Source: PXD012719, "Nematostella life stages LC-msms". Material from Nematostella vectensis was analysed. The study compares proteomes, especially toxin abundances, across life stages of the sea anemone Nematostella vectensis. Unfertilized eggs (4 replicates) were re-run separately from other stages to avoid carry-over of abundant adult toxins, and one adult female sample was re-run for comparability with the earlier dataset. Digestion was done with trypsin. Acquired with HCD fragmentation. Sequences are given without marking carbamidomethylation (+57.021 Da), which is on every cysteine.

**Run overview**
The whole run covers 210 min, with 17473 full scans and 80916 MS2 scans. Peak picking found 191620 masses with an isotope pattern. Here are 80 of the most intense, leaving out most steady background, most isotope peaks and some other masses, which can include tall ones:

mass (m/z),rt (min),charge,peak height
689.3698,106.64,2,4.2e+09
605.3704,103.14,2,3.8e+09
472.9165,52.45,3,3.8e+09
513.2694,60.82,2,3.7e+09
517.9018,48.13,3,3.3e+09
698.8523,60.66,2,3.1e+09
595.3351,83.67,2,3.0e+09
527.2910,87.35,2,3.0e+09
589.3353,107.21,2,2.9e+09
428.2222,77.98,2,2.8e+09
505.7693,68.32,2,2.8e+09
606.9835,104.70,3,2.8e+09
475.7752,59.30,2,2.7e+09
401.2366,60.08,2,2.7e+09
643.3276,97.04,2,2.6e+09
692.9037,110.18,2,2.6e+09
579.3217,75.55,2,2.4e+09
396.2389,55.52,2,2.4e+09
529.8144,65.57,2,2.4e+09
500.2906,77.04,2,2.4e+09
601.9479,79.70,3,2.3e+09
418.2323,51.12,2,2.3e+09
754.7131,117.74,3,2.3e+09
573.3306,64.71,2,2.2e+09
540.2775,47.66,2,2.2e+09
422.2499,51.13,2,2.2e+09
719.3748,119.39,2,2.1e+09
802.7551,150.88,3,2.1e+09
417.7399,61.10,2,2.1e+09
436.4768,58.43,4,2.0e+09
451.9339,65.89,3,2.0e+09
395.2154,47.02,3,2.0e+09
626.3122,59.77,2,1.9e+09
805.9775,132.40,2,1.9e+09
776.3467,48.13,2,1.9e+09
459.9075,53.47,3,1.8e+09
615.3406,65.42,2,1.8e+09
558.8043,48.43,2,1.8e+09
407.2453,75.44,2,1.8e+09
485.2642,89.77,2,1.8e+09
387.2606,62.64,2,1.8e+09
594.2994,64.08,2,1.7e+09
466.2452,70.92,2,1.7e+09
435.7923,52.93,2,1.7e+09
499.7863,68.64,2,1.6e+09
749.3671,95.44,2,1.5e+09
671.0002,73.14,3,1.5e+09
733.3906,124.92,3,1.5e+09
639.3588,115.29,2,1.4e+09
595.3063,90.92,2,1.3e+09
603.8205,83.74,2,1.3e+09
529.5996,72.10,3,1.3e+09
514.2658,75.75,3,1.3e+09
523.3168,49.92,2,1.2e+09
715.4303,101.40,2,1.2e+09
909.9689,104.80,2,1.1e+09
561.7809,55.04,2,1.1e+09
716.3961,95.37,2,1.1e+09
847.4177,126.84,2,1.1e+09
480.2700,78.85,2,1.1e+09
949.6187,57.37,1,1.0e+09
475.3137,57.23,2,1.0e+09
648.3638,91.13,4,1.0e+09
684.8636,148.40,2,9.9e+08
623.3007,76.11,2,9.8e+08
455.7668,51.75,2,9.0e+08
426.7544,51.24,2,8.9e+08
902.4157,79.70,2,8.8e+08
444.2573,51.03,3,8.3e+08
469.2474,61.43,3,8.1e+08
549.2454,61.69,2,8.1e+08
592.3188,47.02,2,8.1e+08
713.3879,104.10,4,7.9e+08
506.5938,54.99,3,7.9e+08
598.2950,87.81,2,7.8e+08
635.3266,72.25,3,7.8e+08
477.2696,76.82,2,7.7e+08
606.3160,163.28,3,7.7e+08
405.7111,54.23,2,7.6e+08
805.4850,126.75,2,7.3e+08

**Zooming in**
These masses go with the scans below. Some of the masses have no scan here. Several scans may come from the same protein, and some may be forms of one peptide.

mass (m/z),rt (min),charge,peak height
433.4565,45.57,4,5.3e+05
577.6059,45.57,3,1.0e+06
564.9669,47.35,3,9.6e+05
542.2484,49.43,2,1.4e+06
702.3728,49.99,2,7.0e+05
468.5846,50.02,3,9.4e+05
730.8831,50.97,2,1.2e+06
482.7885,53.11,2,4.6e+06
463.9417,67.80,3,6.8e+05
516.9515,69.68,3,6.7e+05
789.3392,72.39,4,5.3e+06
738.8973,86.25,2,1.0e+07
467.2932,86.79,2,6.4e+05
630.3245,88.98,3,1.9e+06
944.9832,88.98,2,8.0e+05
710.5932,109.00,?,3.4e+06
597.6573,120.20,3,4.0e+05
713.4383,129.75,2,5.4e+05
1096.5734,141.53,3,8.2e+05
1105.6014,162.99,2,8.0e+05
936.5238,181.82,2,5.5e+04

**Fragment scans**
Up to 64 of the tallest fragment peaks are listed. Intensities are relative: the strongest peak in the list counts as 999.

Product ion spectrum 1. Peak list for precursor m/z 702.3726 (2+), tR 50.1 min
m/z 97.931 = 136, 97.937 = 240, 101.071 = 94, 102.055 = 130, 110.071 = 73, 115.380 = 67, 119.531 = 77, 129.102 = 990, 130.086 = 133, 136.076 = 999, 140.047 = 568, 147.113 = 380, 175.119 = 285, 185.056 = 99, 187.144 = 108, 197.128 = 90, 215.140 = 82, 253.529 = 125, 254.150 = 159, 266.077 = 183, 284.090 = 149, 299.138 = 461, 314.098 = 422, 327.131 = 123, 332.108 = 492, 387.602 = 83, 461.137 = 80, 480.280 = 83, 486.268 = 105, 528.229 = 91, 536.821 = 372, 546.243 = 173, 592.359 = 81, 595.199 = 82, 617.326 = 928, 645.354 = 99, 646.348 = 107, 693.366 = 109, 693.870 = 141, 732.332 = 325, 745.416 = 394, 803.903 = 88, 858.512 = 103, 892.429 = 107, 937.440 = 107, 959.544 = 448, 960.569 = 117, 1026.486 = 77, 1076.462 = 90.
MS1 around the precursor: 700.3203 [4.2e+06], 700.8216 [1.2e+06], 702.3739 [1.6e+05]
ID: DSEITIKPGTSGAK
Posterior probability: 0.90
Source protein: Kinesin-like protein 6 (NEMVEDRAFT_v1g245960, A7SL10)
Peak identities:
m/z 97.931 = 136 "?", 97.937 = 240 "?", 101.071 = 94 "?", 102.055 = 130 "imm. E", 110.071 = 73 "?", 115.380 = 67 "?", 119.531 = 77 "?", 129.102 = 990 "y1-H2O", 130.086 = 133 "y1-NH3", 136.076 = 999 "?", 140.047 = 568 "?", 147.113 = 380 "y1", 175.119 = 285 "?", 185.056 = 99 "b2-H2O", 187.144 = 108 "?", 197.128 = 90 "?", 215.140 = 82 "?", 253.529 = 125 "?", 254.150 = 159 "?", 266.077 = 183 "?", 284.090 = 149 "?", 299.138 = 461 "?", 314.098 = 422 "b3-H2O", 327.131 = 123 "?", 332.108 = 492 "b3", 387.602 = 83 "?", 461.137 = 80 "?", 480.280 = 83 "y10++", 486.268 = 105 "?", 528.229 = 91 "b5-H2O", 536.821 = 372 "y11++", 546.243 = 173 "b5", 592.359 = 81 "?", 595.199 = 82 "?", 617.326 = 928 "y7", 645.354 = 99 "?", 646.348 = 107 "?", 693.366 = 109 "prec-H2O++", 693.870 = 141 "prec-NH3++", 732.332 = 325 "?", 745.416 = 394 "y8", 803.903 = 88 "?", 858.512 = 103 "y9", 892.429 = 107 "?", 937.440 = 107 "?", 959.544 = 448 "y10", 960.569 = 117 "?", 1026.486 = 77 "?", 1076.462 = 90 "?".

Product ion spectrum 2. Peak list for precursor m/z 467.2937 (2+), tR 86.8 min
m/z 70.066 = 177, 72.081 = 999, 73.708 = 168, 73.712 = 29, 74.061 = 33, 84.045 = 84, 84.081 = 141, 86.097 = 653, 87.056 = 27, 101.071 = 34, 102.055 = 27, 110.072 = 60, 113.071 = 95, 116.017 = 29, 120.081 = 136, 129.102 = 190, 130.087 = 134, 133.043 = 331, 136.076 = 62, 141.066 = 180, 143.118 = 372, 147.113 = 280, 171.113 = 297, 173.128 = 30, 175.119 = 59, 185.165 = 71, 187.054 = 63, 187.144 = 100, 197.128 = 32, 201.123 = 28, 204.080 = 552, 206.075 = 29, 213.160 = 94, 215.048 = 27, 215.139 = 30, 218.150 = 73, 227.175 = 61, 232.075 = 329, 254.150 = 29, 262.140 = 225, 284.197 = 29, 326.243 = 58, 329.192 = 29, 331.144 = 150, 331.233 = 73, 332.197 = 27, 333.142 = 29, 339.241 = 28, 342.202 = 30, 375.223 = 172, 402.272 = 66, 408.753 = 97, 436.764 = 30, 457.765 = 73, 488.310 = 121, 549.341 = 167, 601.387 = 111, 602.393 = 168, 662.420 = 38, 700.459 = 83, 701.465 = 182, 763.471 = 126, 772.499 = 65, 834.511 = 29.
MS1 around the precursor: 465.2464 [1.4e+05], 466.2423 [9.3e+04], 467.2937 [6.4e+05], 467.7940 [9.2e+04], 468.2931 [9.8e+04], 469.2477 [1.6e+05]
ID: VATLFALAK
Posterior probability: 0.99
Source protein: Intraflagellar transport protein 122 homolog (NEMVEDRAFT_v1g244089, A7SB90)
Peak identities:
m/z 70.066 = 177 "?", 72.081 = 999 "imm. V", 73.708 = 168 "?", 73.712 = 29 "?", 74.061 = 33 "imm. T", 84.045 = 84 "?", 84.081 = 141 "imm. K-NH3", 86.097 = 653 "imm. L/I", 87.056 = 27 "?", 101.071 = 34 "?", 102.055 = 27 "?", 110.072 = 60 "?", 113.071 = 95 "?", 116.017 = 29 "?", 120.081 = 136 "imm. F", 129.102 = 190 "y1-H2O", 130.087 = 134 "y1-NH3", 133.043 = 331 "?", 136.076 = 62 "?", 141.066 = 180 "?", 143.118 = 372 "a2", 147.113 = 280 "y1", 171.113 = 297 "b2", 173.128 = 30 "?", 175.119 = 59 "?", 185.165 = 71 "?", 187.054 = 63 "?", 187.144 = 100 "int TL-CO", 197.128 = 32 "int TL-H2O", 201.123 = 28 "y2-NH3", 204.080 = 552 "?", 206.075 = 29 "?", 213.160 = 94 "?", 215.048 = 27 "?", 215.139 = 30 "int TL", 218.150 = 73 "y2", 227.175 = 61 "?", 232.075 = 329 "?", 254.150 = 29 "b3-H2O", 262.140 = 225 "?", 284.197 = 29 "?", 326.243 = 58 "?", 329.192 = 29 "?", 331.144 = 150 "?", 331.233 = 73 "y3", 332.197 = 27 "int LFA", 333.142 = 29 "?", 339.241 = 28 "?", 342.202 = 30 "?", 375.223 = 172 "?", 402.272 = 66 "y4", 408.753 = 97 "y8-H2O++", 436.764 = 30 "?", 457.765 = 73 "?", 488.310 = 121 "?", 549.341 = 167 "y5", 601.387 = 111 "?", 602.393 = 168 "?", 662.420 = 38 "y6", 700.459 = 83 "?", 701.465 = 182 "?", 763.471 = 126 "y7", 772.499 = 65 "?", 834.511 = 29 "y8".

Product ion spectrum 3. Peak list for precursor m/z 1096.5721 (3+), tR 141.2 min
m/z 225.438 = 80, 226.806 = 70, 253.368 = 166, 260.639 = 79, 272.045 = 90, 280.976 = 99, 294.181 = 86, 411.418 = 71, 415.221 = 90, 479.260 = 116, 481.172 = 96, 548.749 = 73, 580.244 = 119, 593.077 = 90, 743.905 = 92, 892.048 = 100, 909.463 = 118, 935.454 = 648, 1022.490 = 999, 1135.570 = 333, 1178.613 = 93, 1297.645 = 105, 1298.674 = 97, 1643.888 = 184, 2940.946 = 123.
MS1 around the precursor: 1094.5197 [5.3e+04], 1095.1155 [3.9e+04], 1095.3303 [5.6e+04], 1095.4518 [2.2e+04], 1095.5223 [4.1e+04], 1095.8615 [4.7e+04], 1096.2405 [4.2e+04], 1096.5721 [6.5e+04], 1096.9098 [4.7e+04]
ID: LRPLSYPQTDVFLICFSLISPASYENVR at M+2
Posterior probability: 0.60
Other possibilities: something else - 0.40
Source protein: Ras-related C3 botulinum toxin substrate 1 (NEMVEDRAFT_v1g244319, A7SCK6), if the peptide is right
Peak identities:
m/z 225.438 = 80 "?", 226.806 = 70 "?", 253.368 = 166 "?", 260.639 = 79 "?", 272.045 = 90 "?", 280.976 = 99 "?", 294.181 = 86 "?", 411.418 = 71 "?", 415.221 = 90 "?", 479.260 = 116 "?", 481.172 = 96 "?", 548.749 = 73 "?", 580.244 = 119 "?", 593.077 = 90 "?", 743.905 = 92 "?", 892.048 = 100 "?", 909.463 = 118 "?", 935.454 = 648 "y8", 1022.490 = 999 "y9", 1135.570 = 333 "y10", 1178.613 = 93 "?", 1297.645 = 105 "?", 1298.674 = 97 "?", 1643.888 = 184 "b14", 2940.946 = 123 "?".

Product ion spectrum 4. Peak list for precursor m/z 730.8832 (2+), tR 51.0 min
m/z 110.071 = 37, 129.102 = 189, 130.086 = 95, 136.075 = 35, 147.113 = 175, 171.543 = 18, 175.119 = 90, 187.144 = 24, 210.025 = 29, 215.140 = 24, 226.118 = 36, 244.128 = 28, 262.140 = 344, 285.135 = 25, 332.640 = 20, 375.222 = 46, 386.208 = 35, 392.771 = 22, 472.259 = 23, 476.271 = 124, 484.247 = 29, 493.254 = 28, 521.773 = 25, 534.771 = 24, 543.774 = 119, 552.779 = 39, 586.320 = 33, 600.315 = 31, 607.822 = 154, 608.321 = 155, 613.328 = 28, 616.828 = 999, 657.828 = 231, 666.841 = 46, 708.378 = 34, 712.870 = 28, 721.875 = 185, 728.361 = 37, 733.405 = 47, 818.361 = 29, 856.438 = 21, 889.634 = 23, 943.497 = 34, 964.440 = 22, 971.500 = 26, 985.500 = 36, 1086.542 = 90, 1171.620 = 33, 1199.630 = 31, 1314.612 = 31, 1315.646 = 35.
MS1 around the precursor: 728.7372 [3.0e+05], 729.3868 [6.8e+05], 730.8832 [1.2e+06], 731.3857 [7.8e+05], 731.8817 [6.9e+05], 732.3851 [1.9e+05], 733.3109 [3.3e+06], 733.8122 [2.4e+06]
ID: LDLRDDKETIDK
Posterior probability: 0.99
Source protein: Ras-related C3 botulinum toxin substrate 1 (NEMVEDRAFT_v1g244319, A7SCK6)
Peak identities:
m/z 110.071 = 37 "?", 129.102 = 189 "y1-H2O", 130.086 = 95 "y1-NH3", 136.075 = 35 "?", 147.113 = 175 "y1", 171.543 = 18 "?", 175.119 = 90 "?", 187.144 = 24 "int TI-CO", 210.025 = 29 "?", 215.140 = 24 "int TI", 226.118 = 36 "?", 244.128 = 28 "y2-H2O", 262.140 = 344 "y2", 285.135 = 25 "?", 332.640 = 20 "?", 375.222 = 46 "y3", 386.208 = 35 "?", 392.771 = 22 "?", 472.259 = 23 "?", 476.271 = 124 "y4", 484.247 = 29 "b8-H2O++", 493.254 = 28 "b8++", 521.773 = 25 "?", 534.771 = 24 "b9-H2O++", 543.774 = 119 "b9++", 552.779 = 39 "?", 586.320 = 33 "?", 600.315 = 31 "b10++", 607.822 = 154 "y10-H2O++", 608.321 = 155 "y10-NH3++", 613.328 = 28 "b5", 616.828 = 999 "y10++", 657.828 = 231 "b11++", 666.841 = 46 "?", 708.378 = 34 "?", 712.870 = 28 "?", 721.875 = 185 "prec-H2O++", 728.361 = 37 "b6", 733.405 = 47 "y6", 818.361 = 29 "?", 856.438 = 21 "b7", 889.634 = 23 "?", 943.497 = 34 "?", 964.440 = 22 "?", 971.500 = 26 "?", 985.500 = 36 "b8", 1086.542 = 90 "b9", 1171.620 = 33 "?", 1199.630 = 31 "b10", 1314.612 = 31 "?", 1315.646 = 35 "?".

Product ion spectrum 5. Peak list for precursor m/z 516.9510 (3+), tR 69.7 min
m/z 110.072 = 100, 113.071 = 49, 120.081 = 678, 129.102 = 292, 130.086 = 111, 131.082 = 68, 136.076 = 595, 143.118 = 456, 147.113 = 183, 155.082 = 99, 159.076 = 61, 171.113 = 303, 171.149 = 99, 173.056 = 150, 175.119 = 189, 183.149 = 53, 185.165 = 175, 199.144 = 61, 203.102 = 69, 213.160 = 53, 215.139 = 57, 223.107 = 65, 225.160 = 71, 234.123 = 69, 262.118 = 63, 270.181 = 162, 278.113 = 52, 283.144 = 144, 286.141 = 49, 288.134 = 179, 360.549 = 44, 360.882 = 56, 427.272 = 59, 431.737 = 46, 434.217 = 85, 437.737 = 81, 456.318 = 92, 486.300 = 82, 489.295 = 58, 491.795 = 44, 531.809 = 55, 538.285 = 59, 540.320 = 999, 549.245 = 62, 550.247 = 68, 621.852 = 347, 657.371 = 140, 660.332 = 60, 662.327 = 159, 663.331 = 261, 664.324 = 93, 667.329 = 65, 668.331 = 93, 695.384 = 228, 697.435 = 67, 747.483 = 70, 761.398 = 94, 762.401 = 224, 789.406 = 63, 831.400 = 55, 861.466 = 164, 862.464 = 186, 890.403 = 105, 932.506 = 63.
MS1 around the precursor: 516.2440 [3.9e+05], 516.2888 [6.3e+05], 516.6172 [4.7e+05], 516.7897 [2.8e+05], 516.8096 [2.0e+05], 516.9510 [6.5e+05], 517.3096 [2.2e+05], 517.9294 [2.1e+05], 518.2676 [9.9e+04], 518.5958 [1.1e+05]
ID: GTFYPERPIALQR at M+1
Posterior probability: 0.99
Source protein: DED domain-containing protein (NEMVEDRAFT_v1g238813, A7RJV4)
Peak identities:
m/z 110.072 = 100 "?", 113.071 = 49 "?", 120.081 = 678 "imm. F", 129.102 = 292 "?", 130.086 = 111 "?", 131.082 = 68 "a2", 136.076 = 595 "imm. Y", 143.118 = 456 "?", 147.113 = 183 "?", 155.082 = 99 "?", 159.076 = 61 "b2", 171.113 = 303 "?", 171.149 = 99 "?", 173.056 = 150 "?", 175.119 = 189 "y1", 183.149 = 53 "?", 185.165 = 175 "?", 199.144 = 61 "?", 203.102 = 69 "?", 213.160 = 53 "?", 215.139 = 57 "?", 223.107 = 65 "?", 225.160 = 71 "?", 234.123 = 69 "?", 262.118 = 63 "?", 270.181 = 162 "?", 278.113 = 52 "?", 283.144 = 144 "?", 286.141 = 49 "?", 288.134 = 179 "b3-H2O", 360.549 = 44 "?", 360.882 = 56 "?", 427.272 = 59 "y7++", 431.737 = 46 "?", 434.217 = 85 "?", 437.737 = 81 "?", 456.318 = 92 "?", 486.300 = 82 "?", 489.295 = 58 "?", 491.795 = 44 "y8++", 531.809 = 55 "y9-NH3++", 538.285 = 59 "?", 540.320 = 999 "y9++", 549.245 = 62 "?", 550.247 = 68 "?", 621.852 = 347 "y10++", 657.371 = 140 "?", 660.332 = 60 "?", 662.327 = 159 "?", 663.331 = 261 "?", 664.324 = 93 "?", 667.329 = 65 "?", 668.331 = 93 "?", 695.384 = 228 "y11++", 697.435 = 67 "y6", 747.483 = 70 "?", 761.398 = 94 "?", 762.401 = 224 "?", 789.406 = 63 "?", 831.400 = 55 "?", 861.466 = 164 "?", 862.464 = 186 "?", 890.403 = 105 "?", 932.506 = 63 "?".

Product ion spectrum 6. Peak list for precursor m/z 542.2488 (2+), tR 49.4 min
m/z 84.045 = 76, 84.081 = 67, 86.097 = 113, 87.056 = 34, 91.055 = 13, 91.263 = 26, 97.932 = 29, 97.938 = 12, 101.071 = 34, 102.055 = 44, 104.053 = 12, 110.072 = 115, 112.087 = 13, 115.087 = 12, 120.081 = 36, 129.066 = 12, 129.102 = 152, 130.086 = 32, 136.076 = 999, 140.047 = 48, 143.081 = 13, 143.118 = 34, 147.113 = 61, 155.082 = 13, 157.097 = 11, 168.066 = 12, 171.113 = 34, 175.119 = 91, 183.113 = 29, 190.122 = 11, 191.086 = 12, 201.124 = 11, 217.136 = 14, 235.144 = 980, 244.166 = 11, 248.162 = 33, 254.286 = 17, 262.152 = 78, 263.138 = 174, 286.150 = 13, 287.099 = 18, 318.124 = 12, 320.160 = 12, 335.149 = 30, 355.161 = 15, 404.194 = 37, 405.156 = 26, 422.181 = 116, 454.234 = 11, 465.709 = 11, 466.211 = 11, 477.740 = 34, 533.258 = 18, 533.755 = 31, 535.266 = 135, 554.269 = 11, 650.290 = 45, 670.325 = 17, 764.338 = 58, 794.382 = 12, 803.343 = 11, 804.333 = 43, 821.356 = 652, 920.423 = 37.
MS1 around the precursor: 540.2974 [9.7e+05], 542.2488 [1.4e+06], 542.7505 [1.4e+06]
ID: YVGNDISCR
Posterior probability: 0.99
Source protein: ADAM10 endopeptidase (NEMVEDRAFT_v1g175837, A7SZR7)
Peak identities:
m/z 84.045 = 76 "?", 84.081 = 67 "?", 86.097 = 113 "imm. L/I", 87.056 = 34 "imm. N", 91.055 = 13 "?", 91.263 = 26 "?", 97.932 = 29 "?", 97.938 = 12 "?", 101.071 = 34 "?", 102.055 = 44 "?", 104.053 = 12 "?", 110.072 = 115 "?", 112.087 = 13 "imm. R-NH3", 115.087 = 12 "?", 120.081 = 36 "?", 129.066 = 12 "?", 129.102 = 152 "int VG-CO", 130.086 = 32 "?", 136.076 = 999 "imm. Y", 140.047 = 48 "?", 143.081 = 13 "?", 143.118 = 34 "?", 147.113 = 61 "?", 155.082 = 13 "?", 157.097 = 11 "int VG", 168.066 = 12 "?", 171.113 = 34 "?", 175.119 = 91 "y1", 183.113 = 29 "int IS-H2O", 190.122 = 11 "?", 191.086 = 12 "?", 201.124 = 11 "int IS", 217.136 = 14 "?", 235.144 = 980 "a2", 244.166 = 11 "?", 248.162 = 33 "?", 254.286 = 17 "?", 262.152 = 78 "?", 263.138 = 174 "b2", 286.150 = 13 "?", 287.099 = 18 "int GND", 318.124 = 12 "y2-NH3", 320.160 = 12 "b3", 335.149 = 30 "y2", 355.161 = 15 "?", 404.194 = 37 "?", 405.156 = 26 "y3-NH3", 422.181 = 116 "y3", 454.234 = 11 "?", 465.709 = 11 "?", 466.211 = 11 "?", 477.740 = 34 "?", 533.258 = 18 "?", 533.755 = 31 "?", 535.266 = 135 "y4", 554.269 = 11 "?", 650.290 = 45 "y5", 670.325 = 17 "?", 764.338 = 58 "y6", 794.382 = 12 "?", 803.343 = 11 "y7-H2O", 804.333 = 43 "y7-NH3", 821.356 = 652 "y7", 920.423 = 37 "y8".

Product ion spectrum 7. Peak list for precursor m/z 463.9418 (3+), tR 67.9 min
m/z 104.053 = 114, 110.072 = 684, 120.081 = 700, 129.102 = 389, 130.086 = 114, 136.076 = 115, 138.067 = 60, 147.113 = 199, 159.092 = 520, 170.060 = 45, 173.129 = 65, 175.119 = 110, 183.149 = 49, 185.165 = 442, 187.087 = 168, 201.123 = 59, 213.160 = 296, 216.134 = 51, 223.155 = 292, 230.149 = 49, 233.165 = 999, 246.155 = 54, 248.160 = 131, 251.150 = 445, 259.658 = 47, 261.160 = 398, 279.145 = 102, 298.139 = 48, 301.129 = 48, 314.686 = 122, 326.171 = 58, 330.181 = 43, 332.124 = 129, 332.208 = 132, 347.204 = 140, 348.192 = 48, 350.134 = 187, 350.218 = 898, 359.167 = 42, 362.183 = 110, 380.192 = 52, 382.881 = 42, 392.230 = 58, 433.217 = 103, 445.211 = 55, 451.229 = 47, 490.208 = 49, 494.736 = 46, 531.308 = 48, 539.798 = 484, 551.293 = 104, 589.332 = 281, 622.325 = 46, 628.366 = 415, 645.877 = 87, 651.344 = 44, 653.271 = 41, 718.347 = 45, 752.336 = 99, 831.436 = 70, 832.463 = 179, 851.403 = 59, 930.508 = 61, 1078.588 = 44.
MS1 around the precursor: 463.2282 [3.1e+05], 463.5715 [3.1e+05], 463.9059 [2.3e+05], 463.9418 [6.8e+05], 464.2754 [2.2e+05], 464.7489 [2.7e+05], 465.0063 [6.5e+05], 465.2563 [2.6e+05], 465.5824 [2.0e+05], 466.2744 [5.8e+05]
ID: VLVPYRDSVLTK
Posterior probability: 0.99
Source protein: Kinesin-like protein 6 (NEMVEDRAFT_v1g245960, A7SL10)
Peak identities:
m/z 104.053 = 114 "?", 110.072 = 684 "?", 120.081 = 700 "?", 129.102 = 389 "y1-H2O", 130.086 = 114 "y1-NH3", 136.076 = 115 "imm. Y", 138.067 = 60 "?", 147.113 = 199 "y1", 159.092 = 520 "?", 170.060 = 45 "?", 173.129 = 65 "?", 175.119 = 110 "?", 183.149 = 49 "?", 185.165 = 442 "a2", 187.087 = 168 "?", 201.123 = 59 "?", 213.160 = 296 "b2", 216.134 = 51 "?", 223.155 = 292 "?", 230.149 = 49 "y2-H2O", 233.165 = 999 "?", 246.155 = 54 "?", 248.160 = 131 "y2", 251.150 = 445 "?", 259.658 = 47 "?", 261.160 = 398 "?", 279.145 = 102 "?", 298.139 = 48 "?", 301.129 = 48 "?", 314.686 = 122 "?", 326.171 = 58 "?", 330.181 = 43 "?", 332.124 = 129 "?", 332.208 = 132 "?", 347.204 = 140 "?", 348.192 = 48 "?", 350.134 = 187 "?", 350.218 = 898 "?", 359.167 = 42 "int RDS", 362.183 = 110 "?", 380.192 = 52 "?", 382.881 = 42 "?", 392.230 = 58 "?", 433.217 = 103 "?", 445.211 = 55 "?", 451.229 = 47 "?", 490.208 = 49 "?", 494.736 = 46 "?", 531.308 = 48 "?", 539.798 = 484 "y9++", 551.293 = 104 "?", 589.332 = 281 "y10++", 622.325 = 46 "?", 628.366 = 415 "?", 645.877 = 87 "y11++", 651.344 = 44 "?", 653.271 = 41 "?", 718.347 = 45 "int PYRDSV", 752.336 = 99 "?", 831.436 = 70 "?", 832.463 = 179 "?", 851.403 = 59 "?", 930.508 = 61 "b8", 1078.588 = 44 "y9".

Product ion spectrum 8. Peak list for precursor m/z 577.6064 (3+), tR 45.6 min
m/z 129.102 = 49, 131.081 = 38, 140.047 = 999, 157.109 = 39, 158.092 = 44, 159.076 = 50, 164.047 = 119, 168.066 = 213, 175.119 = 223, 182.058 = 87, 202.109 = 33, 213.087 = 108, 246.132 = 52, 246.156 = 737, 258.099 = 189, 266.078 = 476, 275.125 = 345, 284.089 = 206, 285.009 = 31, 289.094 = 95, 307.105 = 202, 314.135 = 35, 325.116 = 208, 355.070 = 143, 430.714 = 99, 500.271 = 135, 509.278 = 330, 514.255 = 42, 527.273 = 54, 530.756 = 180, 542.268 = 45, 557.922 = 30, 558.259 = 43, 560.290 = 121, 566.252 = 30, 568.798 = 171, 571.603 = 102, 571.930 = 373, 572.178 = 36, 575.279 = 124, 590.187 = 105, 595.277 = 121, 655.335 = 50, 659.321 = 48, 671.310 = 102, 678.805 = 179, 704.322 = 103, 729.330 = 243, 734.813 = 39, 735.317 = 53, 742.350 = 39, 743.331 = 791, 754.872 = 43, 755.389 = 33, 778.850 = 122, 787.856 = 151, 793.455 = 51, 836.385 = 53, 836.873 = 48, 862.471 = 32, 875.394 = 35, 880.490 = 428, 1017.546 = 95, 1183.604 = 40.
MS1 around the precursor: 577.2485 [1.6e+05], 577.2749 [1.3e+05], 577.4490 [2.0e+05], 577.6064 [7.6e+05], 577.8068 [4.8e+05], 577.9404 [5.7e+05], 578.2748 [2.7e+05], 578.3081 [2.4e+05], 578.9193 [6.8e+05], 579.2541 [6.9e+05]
ID: RQQEEAEREAEEAR
Posterior probability: 0.99
Source protein: SH3 domain-containing protein (NEMVEDRAFT_v1g79346, A7RF47)
Peak identities:
m/z 129.102 = 49 "?", 131.081 = 38 "?", 140.047 = 999 "?", 157.109 = 39 "y1-H2O", 158.092 = 44 "y1-NH3", 159.076 = 50 "?", 164.047 = 119 "?", 168.066 = 213 "?", 175.119 = 223 "y1", 182.058 = 87 "?", 202.109 = 33 "?", 213.087 = 108 "?", 246.132 = 52 "?", 246.156 = 737 "y2", 258.099 = 189 "?", 266.078 = 476 "?", 275.125 = 345 "?", 284.089 = 206 "?", 285.009 = 31 "?", 289.094 = 95 "?", 307.105 = 202 "?", 314.135 = 35 "?", 325.116 = 208 "?", 355.070 = 143 "?", 430.714 = 99 "y7++", 500.271 = 135 "?", 509.278 = 330 "?", 514.255 = 42 "b8++", 527.273 = 54 "?", 530.756 = 180 "y9++", 542.268 = 45 "b4", 557.922 = 30 "?", 558.259 = 43 "?", 560.290 = 121 "?", 566.252 = 30 "?", 568.798 = 171 "?", 571.603 = 102 "prec-H2O+++", 571.930 = 373 "prec-NH3+++", 572.178 = 36 "?", 575.279 = 124 "y5", 590.187 = 105 "?", 595.277 = 121 "y10++", 655.335 = 50 "?", 659.321 = 48 "?", 671.310 = 102 "b5", 678.805 = 179 "b11++", 704.322 = 103 "y6", 729.330 = 243 "?", 734.813 = 39 "b12-NH3++", 735.317 = 53 "b12-NH3++ iso1", 742.350 = 39 "b6", 743.331 = 791 "b12++", 754.872 = 43 "?", 755.389 = 33 "?", 778.850 = 122 "b13++", 787.856 = 151 "y13++", 793.455 = 51 "?", 836.385 = 53 "?", 836.873 = 48 "?", 862.471 = 32 "?", 875.394 = 35 "?", 880.490 = 428 "?", 1017.546 = 95 "?", 1183.604 = 40 "?".

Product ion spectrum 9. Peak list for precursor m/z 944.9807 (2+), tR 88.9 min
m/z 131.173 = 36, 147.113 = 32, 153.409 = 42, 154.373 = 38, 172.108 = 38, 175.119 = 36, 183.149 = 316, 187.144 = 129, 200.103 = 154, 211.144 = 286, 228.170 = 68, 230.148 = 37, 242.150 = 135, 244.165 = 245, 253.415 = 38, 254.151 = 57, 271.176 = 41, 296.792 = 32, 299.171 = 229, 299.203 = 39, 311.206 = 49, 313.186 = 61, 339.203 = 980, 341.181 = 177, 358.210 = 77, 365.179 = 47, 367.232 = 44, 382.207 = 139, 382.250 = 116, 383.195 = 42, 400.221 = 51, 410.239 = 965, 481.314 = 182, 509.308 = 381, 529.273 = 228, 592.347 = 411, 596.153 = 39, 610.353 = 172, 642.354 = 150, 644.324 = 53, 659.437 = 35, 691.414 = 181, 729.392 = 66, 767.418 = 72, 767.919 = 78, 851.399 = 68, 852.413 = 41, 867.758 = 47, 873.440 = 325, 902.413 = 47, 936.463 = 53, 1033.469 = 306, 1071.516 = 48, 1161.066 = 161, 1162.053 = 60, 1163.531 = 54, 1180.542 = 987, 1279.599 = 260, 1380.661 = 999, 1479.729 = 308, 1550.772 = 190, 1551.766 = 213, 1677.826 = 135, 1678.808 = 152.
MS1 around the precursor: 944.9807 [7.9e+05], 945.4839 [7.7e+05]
ID: PLQAVTVFCGSSLGNNPK
Posterior probability: 0.99
Source protein: Cytokinin riboside 5'-monophosphate phosphoribohydrolase (NEMVEDRAFT_v1g240809, A7RUM8)
Peak identities:
m/z 131.173 = 36 "?", 147.113 = 32 "y1", 153.409 = 42 "?", 154.373 = 38 "?", 172.108 = 38 "int QA-CO", 175.119 = 36 "?", 183.149 = 316 "a2", 187.144 = 129 "?", 200.103 = 154 "int QA", 211.144 = 286 "b2", 228.170 = 68 "?", 230.148 = 37 "?", 242.150 = 135 "int LQ", 244.165 = 245 "y2", 253.415 = 38 "?", 254.151 = 57 "?", 271.176 = 41 "?", 296.792 = 32 "?", 299.171 = 229 "int QAV", 299.203 = 39 "?", 311.206 = 49 "a3", 313.186 = 61 "int LQA", 339.203 = 980 "b3", 341.181 = 177 "y3-NH3", 358.210 = 77 "y3", 365.179 = 47 "?", 367.232 = 44 "?", 382.207 = 139 "?", 382.250 = 116 "?", 383.195 = 42 "?", 400.221 = 51 "int QAVT", 410.239 = 965 "b4", 481.314 = 182 "a5", 509.308 = 381 "b5", 529.273 = 228 "y5", 592.347 = 411 "b6-H2O", 596.153 = 39 "?", 610.353 = 172 "b6", 642.354 = 150 "y6", 644.324 = 53 "?", 659.437 = 35 "?", 691.414 = 181 "b7-H2O", 729.392 = 66 "y7", 767.418 = 72 "?", 767.919 = 78 "?", 851.399 = 68 "?", 852.413 = 41 "?", 867.758 = 47 "?", 873.440 = 325 "y9", 902.413 = 47 "?", 936.463 = 53 "prec-NH3++", 1033.469 = 306 "y10", 1071.516 = 48 "?", 1161.066 = 161 "?", 1162.053 = 60 "?", 1163.531 = 54 "y11-NH3", 1180.542 = 987 "y11", 1279.599 = 260 "y12", 1380.661 = 999 "y13", 1479.729 = 308 "y14", 1550.772 = 190 "y15", 1551.766 = 213 "y15 iso1", 1677.826 = 135 "?", 1678.808 = 152 "y16".

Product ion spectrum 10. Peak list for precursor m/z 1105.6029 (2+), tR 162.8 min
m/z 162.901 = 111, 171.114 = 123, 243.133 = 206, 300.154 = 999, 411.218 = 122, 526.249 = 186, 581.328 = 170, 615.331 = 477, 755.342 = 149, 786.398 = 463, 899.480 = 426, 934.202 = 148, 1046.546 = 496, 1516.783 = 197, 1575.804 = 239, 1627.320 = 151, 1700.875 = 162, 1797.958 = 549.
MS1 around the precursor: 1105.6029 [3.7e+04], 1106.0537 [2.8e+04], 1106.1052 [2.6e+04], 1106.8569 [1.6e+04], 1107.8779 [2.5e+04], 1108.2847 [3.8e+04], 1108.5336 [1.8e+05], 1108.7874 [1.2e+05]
ID: LGELPALEDLLFIGNPLEEK
Posterior probability: 0.90
Source protein: Dynein axonemal light chain 1 (NEMVEDRAFT_v1g199963, A7RP35)
Peak identities:
m/z 162.901 = 111 "?", 171.114 = 123 "b2", 243.133 = 206 "int EL", 300.154 = 999 "b3", 411.218 = 122 "?", 526.249 = 186 "int PALED", 581.328 = 170 "b6", 615.331 = 477 "y5", 755.342 = 149 "?", 786.398 = 463 "y7", 899.480 = 426 "y8", 934.202 = 148 "?", 1046.546 = 496 "y9", 1516.783 = 197 "y13", 1575.804 = 239 "?", 1627.320 = 151 "?", 1700.875 = 162 "?", 1797.958 = 549 "y16".

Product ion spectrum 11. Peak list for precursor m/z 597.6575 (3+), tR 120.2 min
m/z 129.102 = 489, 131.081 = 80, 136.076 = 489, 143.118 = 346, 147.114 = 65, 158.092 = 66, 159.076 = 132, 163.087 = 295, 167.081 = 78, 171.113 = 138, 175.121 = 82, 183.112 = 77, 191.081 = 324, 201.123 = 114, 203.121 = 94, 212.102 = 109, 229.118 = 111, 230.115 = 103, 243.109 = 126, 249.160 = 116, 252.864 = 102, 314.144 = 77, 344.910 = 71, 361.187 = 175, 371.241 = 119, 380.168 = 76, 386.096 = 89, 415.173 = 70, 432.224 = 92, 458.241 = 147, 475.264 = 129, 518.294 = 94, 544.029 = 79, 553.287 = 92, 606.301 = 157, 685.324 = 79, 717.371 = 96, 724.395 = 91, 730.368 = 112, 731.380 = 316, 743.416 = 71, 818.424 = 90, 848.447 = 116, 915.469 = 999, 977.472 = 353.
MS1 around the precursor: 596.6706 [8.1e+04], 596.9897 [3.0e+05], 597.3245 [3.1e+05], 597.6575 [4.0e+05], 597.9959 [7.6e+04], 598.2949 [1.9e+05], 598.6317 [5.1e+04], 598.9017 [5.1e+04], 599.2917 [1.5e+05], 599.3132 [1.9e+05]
ID: unidentified

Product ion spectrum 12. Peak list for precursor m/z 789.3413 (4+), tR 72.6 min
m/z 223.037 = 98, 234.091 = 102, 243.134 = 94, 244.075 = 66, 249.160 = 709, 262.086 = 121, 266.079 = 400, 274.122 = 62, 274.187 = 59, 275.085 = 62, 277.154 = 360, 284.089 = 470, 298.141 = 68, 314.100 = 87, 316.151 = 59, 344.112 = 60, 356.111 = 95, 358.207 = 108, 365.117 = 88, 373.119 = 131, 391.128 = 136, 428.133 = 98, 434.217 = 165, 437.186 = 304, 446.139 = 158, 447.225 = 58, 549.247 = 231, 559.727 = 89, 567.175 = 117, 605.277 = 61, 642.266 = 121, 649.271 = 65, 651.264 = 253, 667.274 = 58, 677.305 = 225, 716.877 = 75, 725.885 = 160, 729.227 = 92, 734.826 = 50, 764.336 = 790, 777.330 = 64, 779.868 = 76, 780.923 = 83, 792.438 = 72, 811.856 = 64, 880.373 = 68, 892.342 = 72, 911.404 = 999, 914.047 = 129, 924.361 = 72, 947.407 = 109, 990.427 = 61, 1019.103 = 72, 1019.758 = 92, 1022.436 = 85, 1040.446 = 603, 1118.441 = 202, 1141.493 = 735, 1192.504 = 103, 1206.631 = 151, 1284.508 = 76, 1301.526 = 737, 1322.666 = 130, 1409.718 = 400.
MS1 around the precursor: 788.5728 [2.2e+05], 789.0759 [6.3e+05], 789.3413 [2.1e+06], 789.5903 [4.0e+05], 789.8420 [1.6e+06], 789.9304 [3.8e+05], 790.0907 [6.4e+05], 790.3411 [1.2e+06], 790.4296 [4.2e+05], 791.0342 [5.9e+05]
ID: VSEVTFAHELGHGFGSEHDPEDGDCSPGGK
Posterior probability: 0.90
Source protein: ADAM10 endopeptidase (NEMVEDRAFT_v1g175837, A7SZR7)
Peak identities:
m/z 223.037 = 98 "?", 234.091 = 102 "?", 243.134 = 94 "?", 244.075 = 66 "?", 249.160 = 709 "?", 262.086 = 121 "?", 266.079 = 400 "?", 274.122 = 62 "?", 274.187 = 59 "?", 275.085 = 62 "?", 277.154 = 360 "?", 284.089 = 470 "?", 298.141 = 68 "b3-H2O", 314.100 = 87 "?", 316.151 = 59 "b3", 344.112 = 60 "?", 356.111 = 95 "?", 358.207 = 108 "y4", 365.117 = 88 "?", 373.119 = 131 "?", 391.128 = 136 "?", 428.133 = 98 "?", 434.217 = 165 "?", 437.186 = 304 "?", 446.139 = 158 "?", 447.225 = 58 "?", 549.247 = 231 "?", 559.727 = 89 "y11++", 567.175 = 117 "?", 605.277 = 61 "y6", 642.266 = 121 "?", 649.271 = 65 "?", 651.264 = 253 "?", 667.274 = 58 "?", 677.305 = 225 "?", 716.877 = 75 "?", 725.885 = 160 "?", 729.227 = 92 "?", 734.826 = 50 "?", 764.336 = 790 "?", 777.330 = 64 "y8", 779.868 = 76 "?", 780.923 = 83 "?", 792.438 = 72 "?", 811.856 = 64 "?", 880.373 = 68 "y25+++", 892.342 = 72 "y9", 911.404 = 999 "?", 914.047 = 129 "y26+++", 924.361 = 72 "y18++", 947.407 = 109 "?", 990.427 = 61 "?", 1019.103 = 72 "y29+++", 1019.758 = 92 "?", 1022.436 = 85 "?", 1040.446 = 603 "?", 1118.441 = 202 "y11", 1141.493 = 735 "?", 1192.504 = 103 "?", 1206.631 = 151 "?", 1284.508 = 76 "?", 1301.526 = 737 "?", 1322.666 = 130 "?", 1409.718 = 400 "?".

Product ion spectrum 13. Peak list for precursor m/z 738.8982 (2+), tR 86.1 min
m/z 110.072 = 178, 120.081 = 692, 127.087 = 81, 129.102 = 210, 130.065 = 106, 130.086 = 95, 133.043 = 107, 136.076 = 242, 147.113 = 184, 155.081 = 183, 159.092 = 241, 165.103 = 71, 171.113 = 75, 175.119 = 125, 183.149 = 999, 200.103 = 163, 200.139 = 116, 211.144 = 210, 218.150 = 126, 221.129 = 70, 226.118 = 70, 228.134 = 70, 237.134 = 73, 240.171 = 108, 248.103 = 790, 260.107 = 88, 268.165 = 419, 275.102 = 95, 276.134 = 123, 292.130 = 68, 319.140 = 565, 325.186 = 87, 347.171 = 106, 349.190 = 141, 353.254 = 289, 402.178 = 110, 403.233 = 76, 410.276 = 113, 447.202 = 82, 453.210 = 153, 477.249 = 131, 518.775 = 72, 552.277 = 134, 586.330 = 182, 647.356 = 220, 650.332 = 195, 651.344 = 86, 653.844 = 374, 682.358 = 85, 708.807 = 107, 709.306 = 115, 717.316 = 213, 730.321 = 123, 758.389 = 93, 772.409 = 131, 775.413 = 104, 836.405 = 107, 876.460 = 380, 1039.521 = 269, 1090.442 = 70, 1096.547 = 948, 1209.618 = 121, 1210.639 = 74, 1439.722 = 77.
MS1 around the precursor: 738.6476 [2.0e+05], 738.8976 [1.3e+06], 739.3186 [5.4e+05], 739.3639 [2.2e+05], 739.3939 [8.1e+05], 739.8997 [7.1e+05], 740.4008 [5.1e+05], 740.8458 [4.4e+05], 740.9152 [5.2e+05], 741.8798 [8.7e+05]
ID: LGPIGYTQGLQMAK
Posterior probability: 0.99
Source protein: Ras-related C3 botulinum toxin substrate 1 (NEMVEDRAFT_v1g244319, A7SCK6)
Peak identities:
m/z 110.072 = 178 "?", 120.081 = 692 "?", 127.087 = 81 "?", 129.102 = 210 "y1-H2O", 130.065 = 106 "?", 130.086 = 95 "y1-NH3", 133.043 = 107 "?", 136.076 = 242 "imm. Y", 147.113 = 184 "y1", 155.081 = 183 "?", 159.092 = 241 "?", 165.103 = 71 "?", 171.113 = 75 "b2", 175.119 = 125 "?", 183.149 = 999 "?", 200.103 = 163 "?", 200.139 = 116 "y2-H2O", 211.144 = 210 "?", 218.150 = 126 "y2", 221.129 = 70 "?", 226.118 = 70 "?", 228.134 = 70 "?", 237.134 = 73 "?", 240.171 = 108 "a3", 248.103 = 790 "?", 260.107 = 88 "?", 268.165 = 419 "b3", 275.102 = 95 "?", 276.134 = 123 "?", 292.130 = 68 "?", 319.140 = 565 "?", 325.186 = 87 "int GPIG", 347.171 = 106 "?", 349.190 = 141 "y3", 353.254 = 289 "?", 402.178 = 110 "?", 403.233 = 76 "?", 410.276 = 113 "?", 447.202 = 82 "?", 453.210 = 153 "?", 477.249 = 131 "y4", 518.775 = 72 "?", 552.277 = 134 "?", 586.330 = 182 "?", 647.356 = 220 "y6", 650.332 = 195 "?", 651.344 = 86 "?", 653.844 = 374 "y12++", 682.358 = 85 "y13++", 708.807 = 107 "?", 709.306 = 115 "?", 717.316 = 213 "?", 730.321 = 123 "?", 758.389 = 93 "y7-NH3", 772.409 = 131 "?", 775.413 = 104 "y7", 836.405 = 107 "?", 876.460 = 380 "y8", 1039.521 = 269 "y9", 1090.442 = 70 "?", 1096.547 = 948 "y10", 1209.618 = 121 "?", 1210.639 = 74 "?", 1439.722 = 77 "?".

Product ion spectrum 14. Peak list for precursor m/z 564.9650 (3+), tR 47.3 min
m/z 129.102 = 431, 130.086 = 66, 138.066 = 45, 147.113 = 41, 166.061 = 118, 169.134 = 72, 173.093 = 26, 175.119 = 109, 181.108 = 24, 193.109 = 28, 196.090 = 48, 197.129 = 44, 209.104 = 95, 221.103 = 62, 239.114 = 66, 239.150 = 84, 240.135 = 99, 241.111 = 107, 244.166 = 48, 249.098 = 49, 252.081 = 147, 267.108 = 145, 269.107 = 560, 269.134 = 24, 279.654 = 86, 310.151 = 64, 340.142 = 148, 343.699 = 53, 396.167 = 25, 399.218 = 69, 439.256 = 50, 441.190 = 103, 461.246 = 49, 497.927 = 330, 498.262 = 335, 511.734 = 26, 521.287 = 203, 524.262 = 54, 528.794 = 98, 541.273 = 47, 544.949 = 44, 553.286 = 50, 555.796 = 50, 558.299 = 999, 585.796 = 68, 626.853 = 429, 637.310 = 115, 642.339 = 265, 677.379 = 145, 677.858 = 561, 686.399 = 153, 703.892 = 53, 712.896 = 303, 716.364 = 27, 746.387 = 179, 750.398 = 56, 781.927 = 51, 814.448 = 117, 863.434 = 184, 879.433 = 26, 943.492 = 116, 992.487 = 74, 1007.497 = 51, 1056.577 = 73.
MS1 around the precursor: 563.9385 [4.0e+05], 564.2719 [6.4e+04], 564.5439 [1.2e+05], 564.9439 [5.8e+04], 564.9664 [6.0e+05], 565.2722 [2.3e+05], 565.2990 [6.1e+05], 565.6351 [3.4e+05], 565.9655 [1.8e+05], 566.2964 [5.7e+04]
ID: MHATPVLEQKPASQR
Posterior probability: 0.99
Source protein: Aurora kinase (NEMVEDRAFT_v1g230469, A7SLH0)
Peak identities:
m/z 129.102 = 431 "?", 130.086 = 66 "?", 138.066 = 45 "?", 147.113 = 41 "?", 166.061 = 118 "?", 169.134 = 72 "int PV-CO", 173.093 = 26 "int AT", 175.119 = 109 "y1", 181.108 = 24 "int HA-CO", 193.109 = 28 "?", 196.090 = 48 "?", 197.129 = 44 "int PV", 209.104 = 95 "int HA", 221.103 = 62 "b4++", 239.114 = 66 "?", 239.150 = 84 "?", 240.135 = 99 "?", 241.111 = 107 "a2", 244.166 = 48 "?", 249.098 = 49 "?", 252.081 = 147 "?", 267.108 = 145 "?", 269.107 = 560 "b2", 269.134 = 24 "?", 279.654 = 86 "y5++", 310.151 = 64 "b6-H2O++", 340.142 = 148 "b3", 343.699 = 53 "y6++", 396.167 = 25 "?", 399.218 = 69 "y7-NH3++", 439.256 = 50 "int PVLE", 441.190 = 103 "b4", 461.246 = 49 "y4", 497.927 = 330 "?", 498.262 = 335 "?", 511.734 = 26 "?", 521.287 = 203 "y14+++", 524.262 = 54 "?", 528.794 = 98 "y9++", 541.273 = 47 "y5-NH3", 544.949 = 44 "?", 553.286 = 50 "?", 555.796 = 50 "?", 558.299 = 999 "y5", 585.796 = 68 "?", 626.853 = 429 "y11++", 637.310 = 115 "b6", 642.339 = 265 "?", 677.379 = 145 "y12++", 677.858 = 561 "?", 686.399 = 153 "y6", 703.892 = 53 "y13-H2O++", 712.896 = 303 "y13++", 716.364 = 27 "?", 746.387 = 179 "?", 750.398 = 56 "b7", 781.927 = 51 "?", 814.448 = 117 "y7", 863.434 = 184 "?", 879.433 = 26 "b8", 943.492 = 116 "y8", 992.487 = 74 "?", 1007.497 = 51 "b9", 1056.577 = 73 "y9".

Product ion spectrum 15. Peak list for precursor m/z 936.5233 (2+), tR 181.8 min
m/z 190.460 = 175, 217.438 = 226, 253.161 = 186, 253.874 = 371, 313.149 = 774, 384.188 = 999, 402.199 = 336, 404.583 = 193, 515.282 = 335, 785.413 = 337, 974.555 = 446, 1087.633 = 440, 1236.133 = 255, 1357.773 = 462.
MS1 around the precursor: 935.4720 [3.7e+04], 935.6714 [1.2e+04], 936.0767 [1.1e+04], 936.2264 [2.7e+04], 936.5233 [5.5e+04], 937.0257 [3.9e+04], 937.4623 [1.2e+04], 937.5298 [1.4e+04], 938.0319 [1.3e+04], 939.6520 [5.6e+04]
ID: (+43.01)-SLSALGNVISALADLSLGK
Posterior probability: 0.35
Other possibilities: something else - 0.65
Source protein: Kinesin-like protein 6 (NEMVEDRAFT_v1g245960, A7SL10), if the peptide is right
Peak identities:
m/z 190.460 = 175 "?", 217.438 = 226 "?", 253.161 = 186 "?", 253.874 = 371 "?", 313.149 = 774 "b3-H2O", 384.188 = 999 "b4-H2O", 402.199 = 336 "b4", 404.583 = 193 "?", 515.282 = 335 "b5", 785.413 = 337 "b8", 974.555 = 446 "y10", 1087.633 = 440 "y11", 1236.133 = 255 "?", 1357.773 = 462 "y14".

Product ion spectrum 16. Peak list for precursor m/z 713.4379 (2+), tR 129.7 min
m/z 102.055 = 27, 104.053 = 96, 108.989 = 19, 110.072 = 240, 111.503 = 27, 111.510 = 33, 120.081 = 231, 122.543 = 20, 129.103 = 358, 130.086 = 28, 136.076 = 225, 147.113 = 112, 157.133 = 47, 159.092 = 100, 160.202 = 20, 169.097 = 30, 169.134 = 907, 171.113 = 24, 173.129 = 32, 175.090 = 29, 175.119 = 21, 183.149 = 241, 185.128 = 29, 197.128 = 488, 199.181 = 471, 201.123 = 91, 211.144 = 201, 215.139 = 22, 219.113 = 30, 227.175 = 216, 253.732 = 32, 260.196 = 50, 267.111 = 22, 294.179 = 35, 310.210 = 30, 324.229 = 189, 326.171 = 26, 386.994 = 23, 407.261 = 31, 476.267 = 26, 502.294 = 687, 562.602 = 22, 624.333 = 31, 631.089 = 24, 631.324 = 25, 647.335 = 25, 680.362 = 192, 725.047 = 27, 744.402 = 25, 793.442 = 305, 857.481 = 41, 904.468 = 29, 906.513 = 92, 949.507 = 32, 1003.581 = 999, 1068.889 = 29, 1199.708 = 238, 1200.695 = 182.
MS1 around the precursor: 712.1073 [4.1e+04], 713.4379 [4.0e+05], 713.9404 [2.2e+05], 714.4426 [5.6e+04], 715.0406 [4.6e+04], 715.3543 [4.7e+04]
ID: LLPVPIIGFSELK
Posterior probability: 0.99
Source protein: 54 kDa nucleoporin (NEMVEDRAFT_v1g165839, A7S346)
Peak identities:
m/z 102.055 = 27 "imm. E", 104.053 = 96 "?", 108.989 = 19 "?", 110.072 = 240 "?", 111.503 = 27 "?", 111.510 = 33 "?", 120.081 = 231 "imm. F", 122.543 = 20 "?", 129.103 = 358 "y1-H2O", 130.086 = 28 "y1-NH3", 136.076 = 225 "?", 147.113 = 112 "y1", 157.133 = 47 "?", 159.092 = 100 "?", 160.202 = 20 "?", 169.097 = 30 "?", 169.134 = 907 "int PV-CO", 171.113 = 24 "int IG", 173.129 = 32 "?", 175.090 = 29 "?", 175.119 = 21 "?", 183.149 = 241 "int LP-CO", 185.128 = 29 "?", 197.128 = 488 "int PV", 199.181 = 471 "a2", 201.123 = 91 "?", 211.144 = 201 "int LP", 215.139 = 22 "?", 219.113 = 30 "?", 227.175 = 216 "b2", 253.732 = 32 "?", 260.196 = 50 "y2", 267.111 = 22 "?", 294.179 = 35 "int PVP", 310.210 = 30 "int LPV", 324.229 = 189 "b3", 326.171 = 26 "?", 386.994 = 23 "?", 407.261 = 31 "int LPVP", 476.267 = 26 "y4", 502.294 = 687 "y9++", 562.602 = 22 "?", 624.333 = 31 "?", 631.089 = 24 "?", 631.324 = 25 "?", 647.335 = 25 "?", 680.362 = 192 "y6", 725.047 = 27 "?", 744.402 = 25 "?", 793.442 = 305 "y7", 857.481 = 41 "?", 904.468 = 29 "?", 906.513 = 92 "?", 949.507 = 32 "?", 1003.581 = 999 "y9", 1068.889 = 29 "?", 1199.708 = 238 "y11", 1200.695 = 182 "?".

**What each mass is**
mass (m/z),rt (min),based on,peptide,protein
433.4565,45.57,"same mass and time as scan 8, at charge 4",RQQEEAEREAEEAR,SH3 domain-containing protein (A7RF47)
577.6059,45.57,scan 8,RQQEEAEREAEEAR,SH3 domain-containing protein (A7RF47)
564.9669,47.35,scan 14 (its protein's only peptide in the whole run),MHATPVLEQKPASQR,Aurora kinase (A7SLH0) (rests on one peptide)
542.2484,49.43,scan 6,YVGNDISCR,ADAM10 endopeptidase (A7SZR7)
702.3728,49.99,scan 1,DSEITIKPGTSGAK,Kinesin-like protein 6 (A7SL10)
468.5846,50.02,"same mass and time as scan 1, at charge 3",DSEITIKPGTSGAK,Kinesin-like protein 6 (A7SL10)
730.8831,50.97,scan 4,LDLRDDKETIDK,Ras-related C3 botulinum toxin substrate 1 (A7SCK6)
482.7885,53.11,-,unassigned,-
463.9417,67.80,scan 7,VLVPYRDSVLTK,Kinesin-like protein 6 (A7SL10)
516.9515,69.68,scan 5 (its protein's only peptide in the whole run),GTFYPERPIALQR at M+1,DED domain-containing protein (A7RJV4) (rests on one peptide)
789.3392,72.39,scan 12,VSEVTFAHELGHGFGSEHDPEDGDCSPGGK,ADAM10 endopeptidase (A7SZR7)
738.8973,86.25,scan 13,LGPIGYTQGLQMAK,Ras-related C3 botulinum toxin substrate 1 (A7SCK6)
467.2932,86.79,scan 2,VATLFALAK,Intraflagellar transport protein 122 homolog (A7SB90)
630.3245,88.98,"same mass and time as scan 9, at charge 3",PLQAVTVFCGSSLGNNPK,Cytokinin riboside 5'-monophosphate phosphoribohydrolase (A7RUM8)
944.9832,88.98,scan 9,PLQAVTVFCGSSLGNNPK,Cytokinin riboside 5'-monophosphate phosphoribohydrolase (A7RUM8)
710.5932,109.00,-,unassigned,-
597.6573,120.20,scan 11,unassigned,-
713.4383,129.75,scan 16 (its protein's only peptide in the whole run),LLPVPIIGFSELK,54 kDa nucleoporin (A7S346) (rests on one peptide)
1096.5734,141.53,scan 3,LRPLSYPQTDVFLICFSLISPASYENVR at M+2 (uncertain),"Ras-related C3 botulinum toxin substrate 1 (A7SCK6), if the peptide is right"
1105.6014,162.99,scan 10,LGELPALEDLLFIGNPLEEK,Dynein axonemal light chain 1 (A7RP35)
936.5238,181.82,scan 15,(+43.01)-SLSALGNVISALADLSLGK (only a guess),"Kinesin-like protein 6 (A7SL10), if the peptide is right"

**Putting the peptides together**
- Scans 1 and 7: 2 peptides of Kinesin-like protein 6 (NEMVEDRAFT_v1g245960, A7SL10). These scans cover residues 304-315 and 508-521 of its 983 residues. Scan 15 may belong here too.
- Scans 4 and 13: 2 peptides of Ras-related C3 botulinum toxin substrate 1 (NEMVEDRAFT_v1g244319, A7SCK6). These scans cover residues 117-128 and 134-147 of its 194 residues. Scan 3 may belong here too.
- Scans 6 and 12: 2 peptides of ADAM10 endopeptidase (NEMVEDRAFT_v1g175837, A7SZR7). These scans cover residues 351-380 and 491-499 of its 719 residues.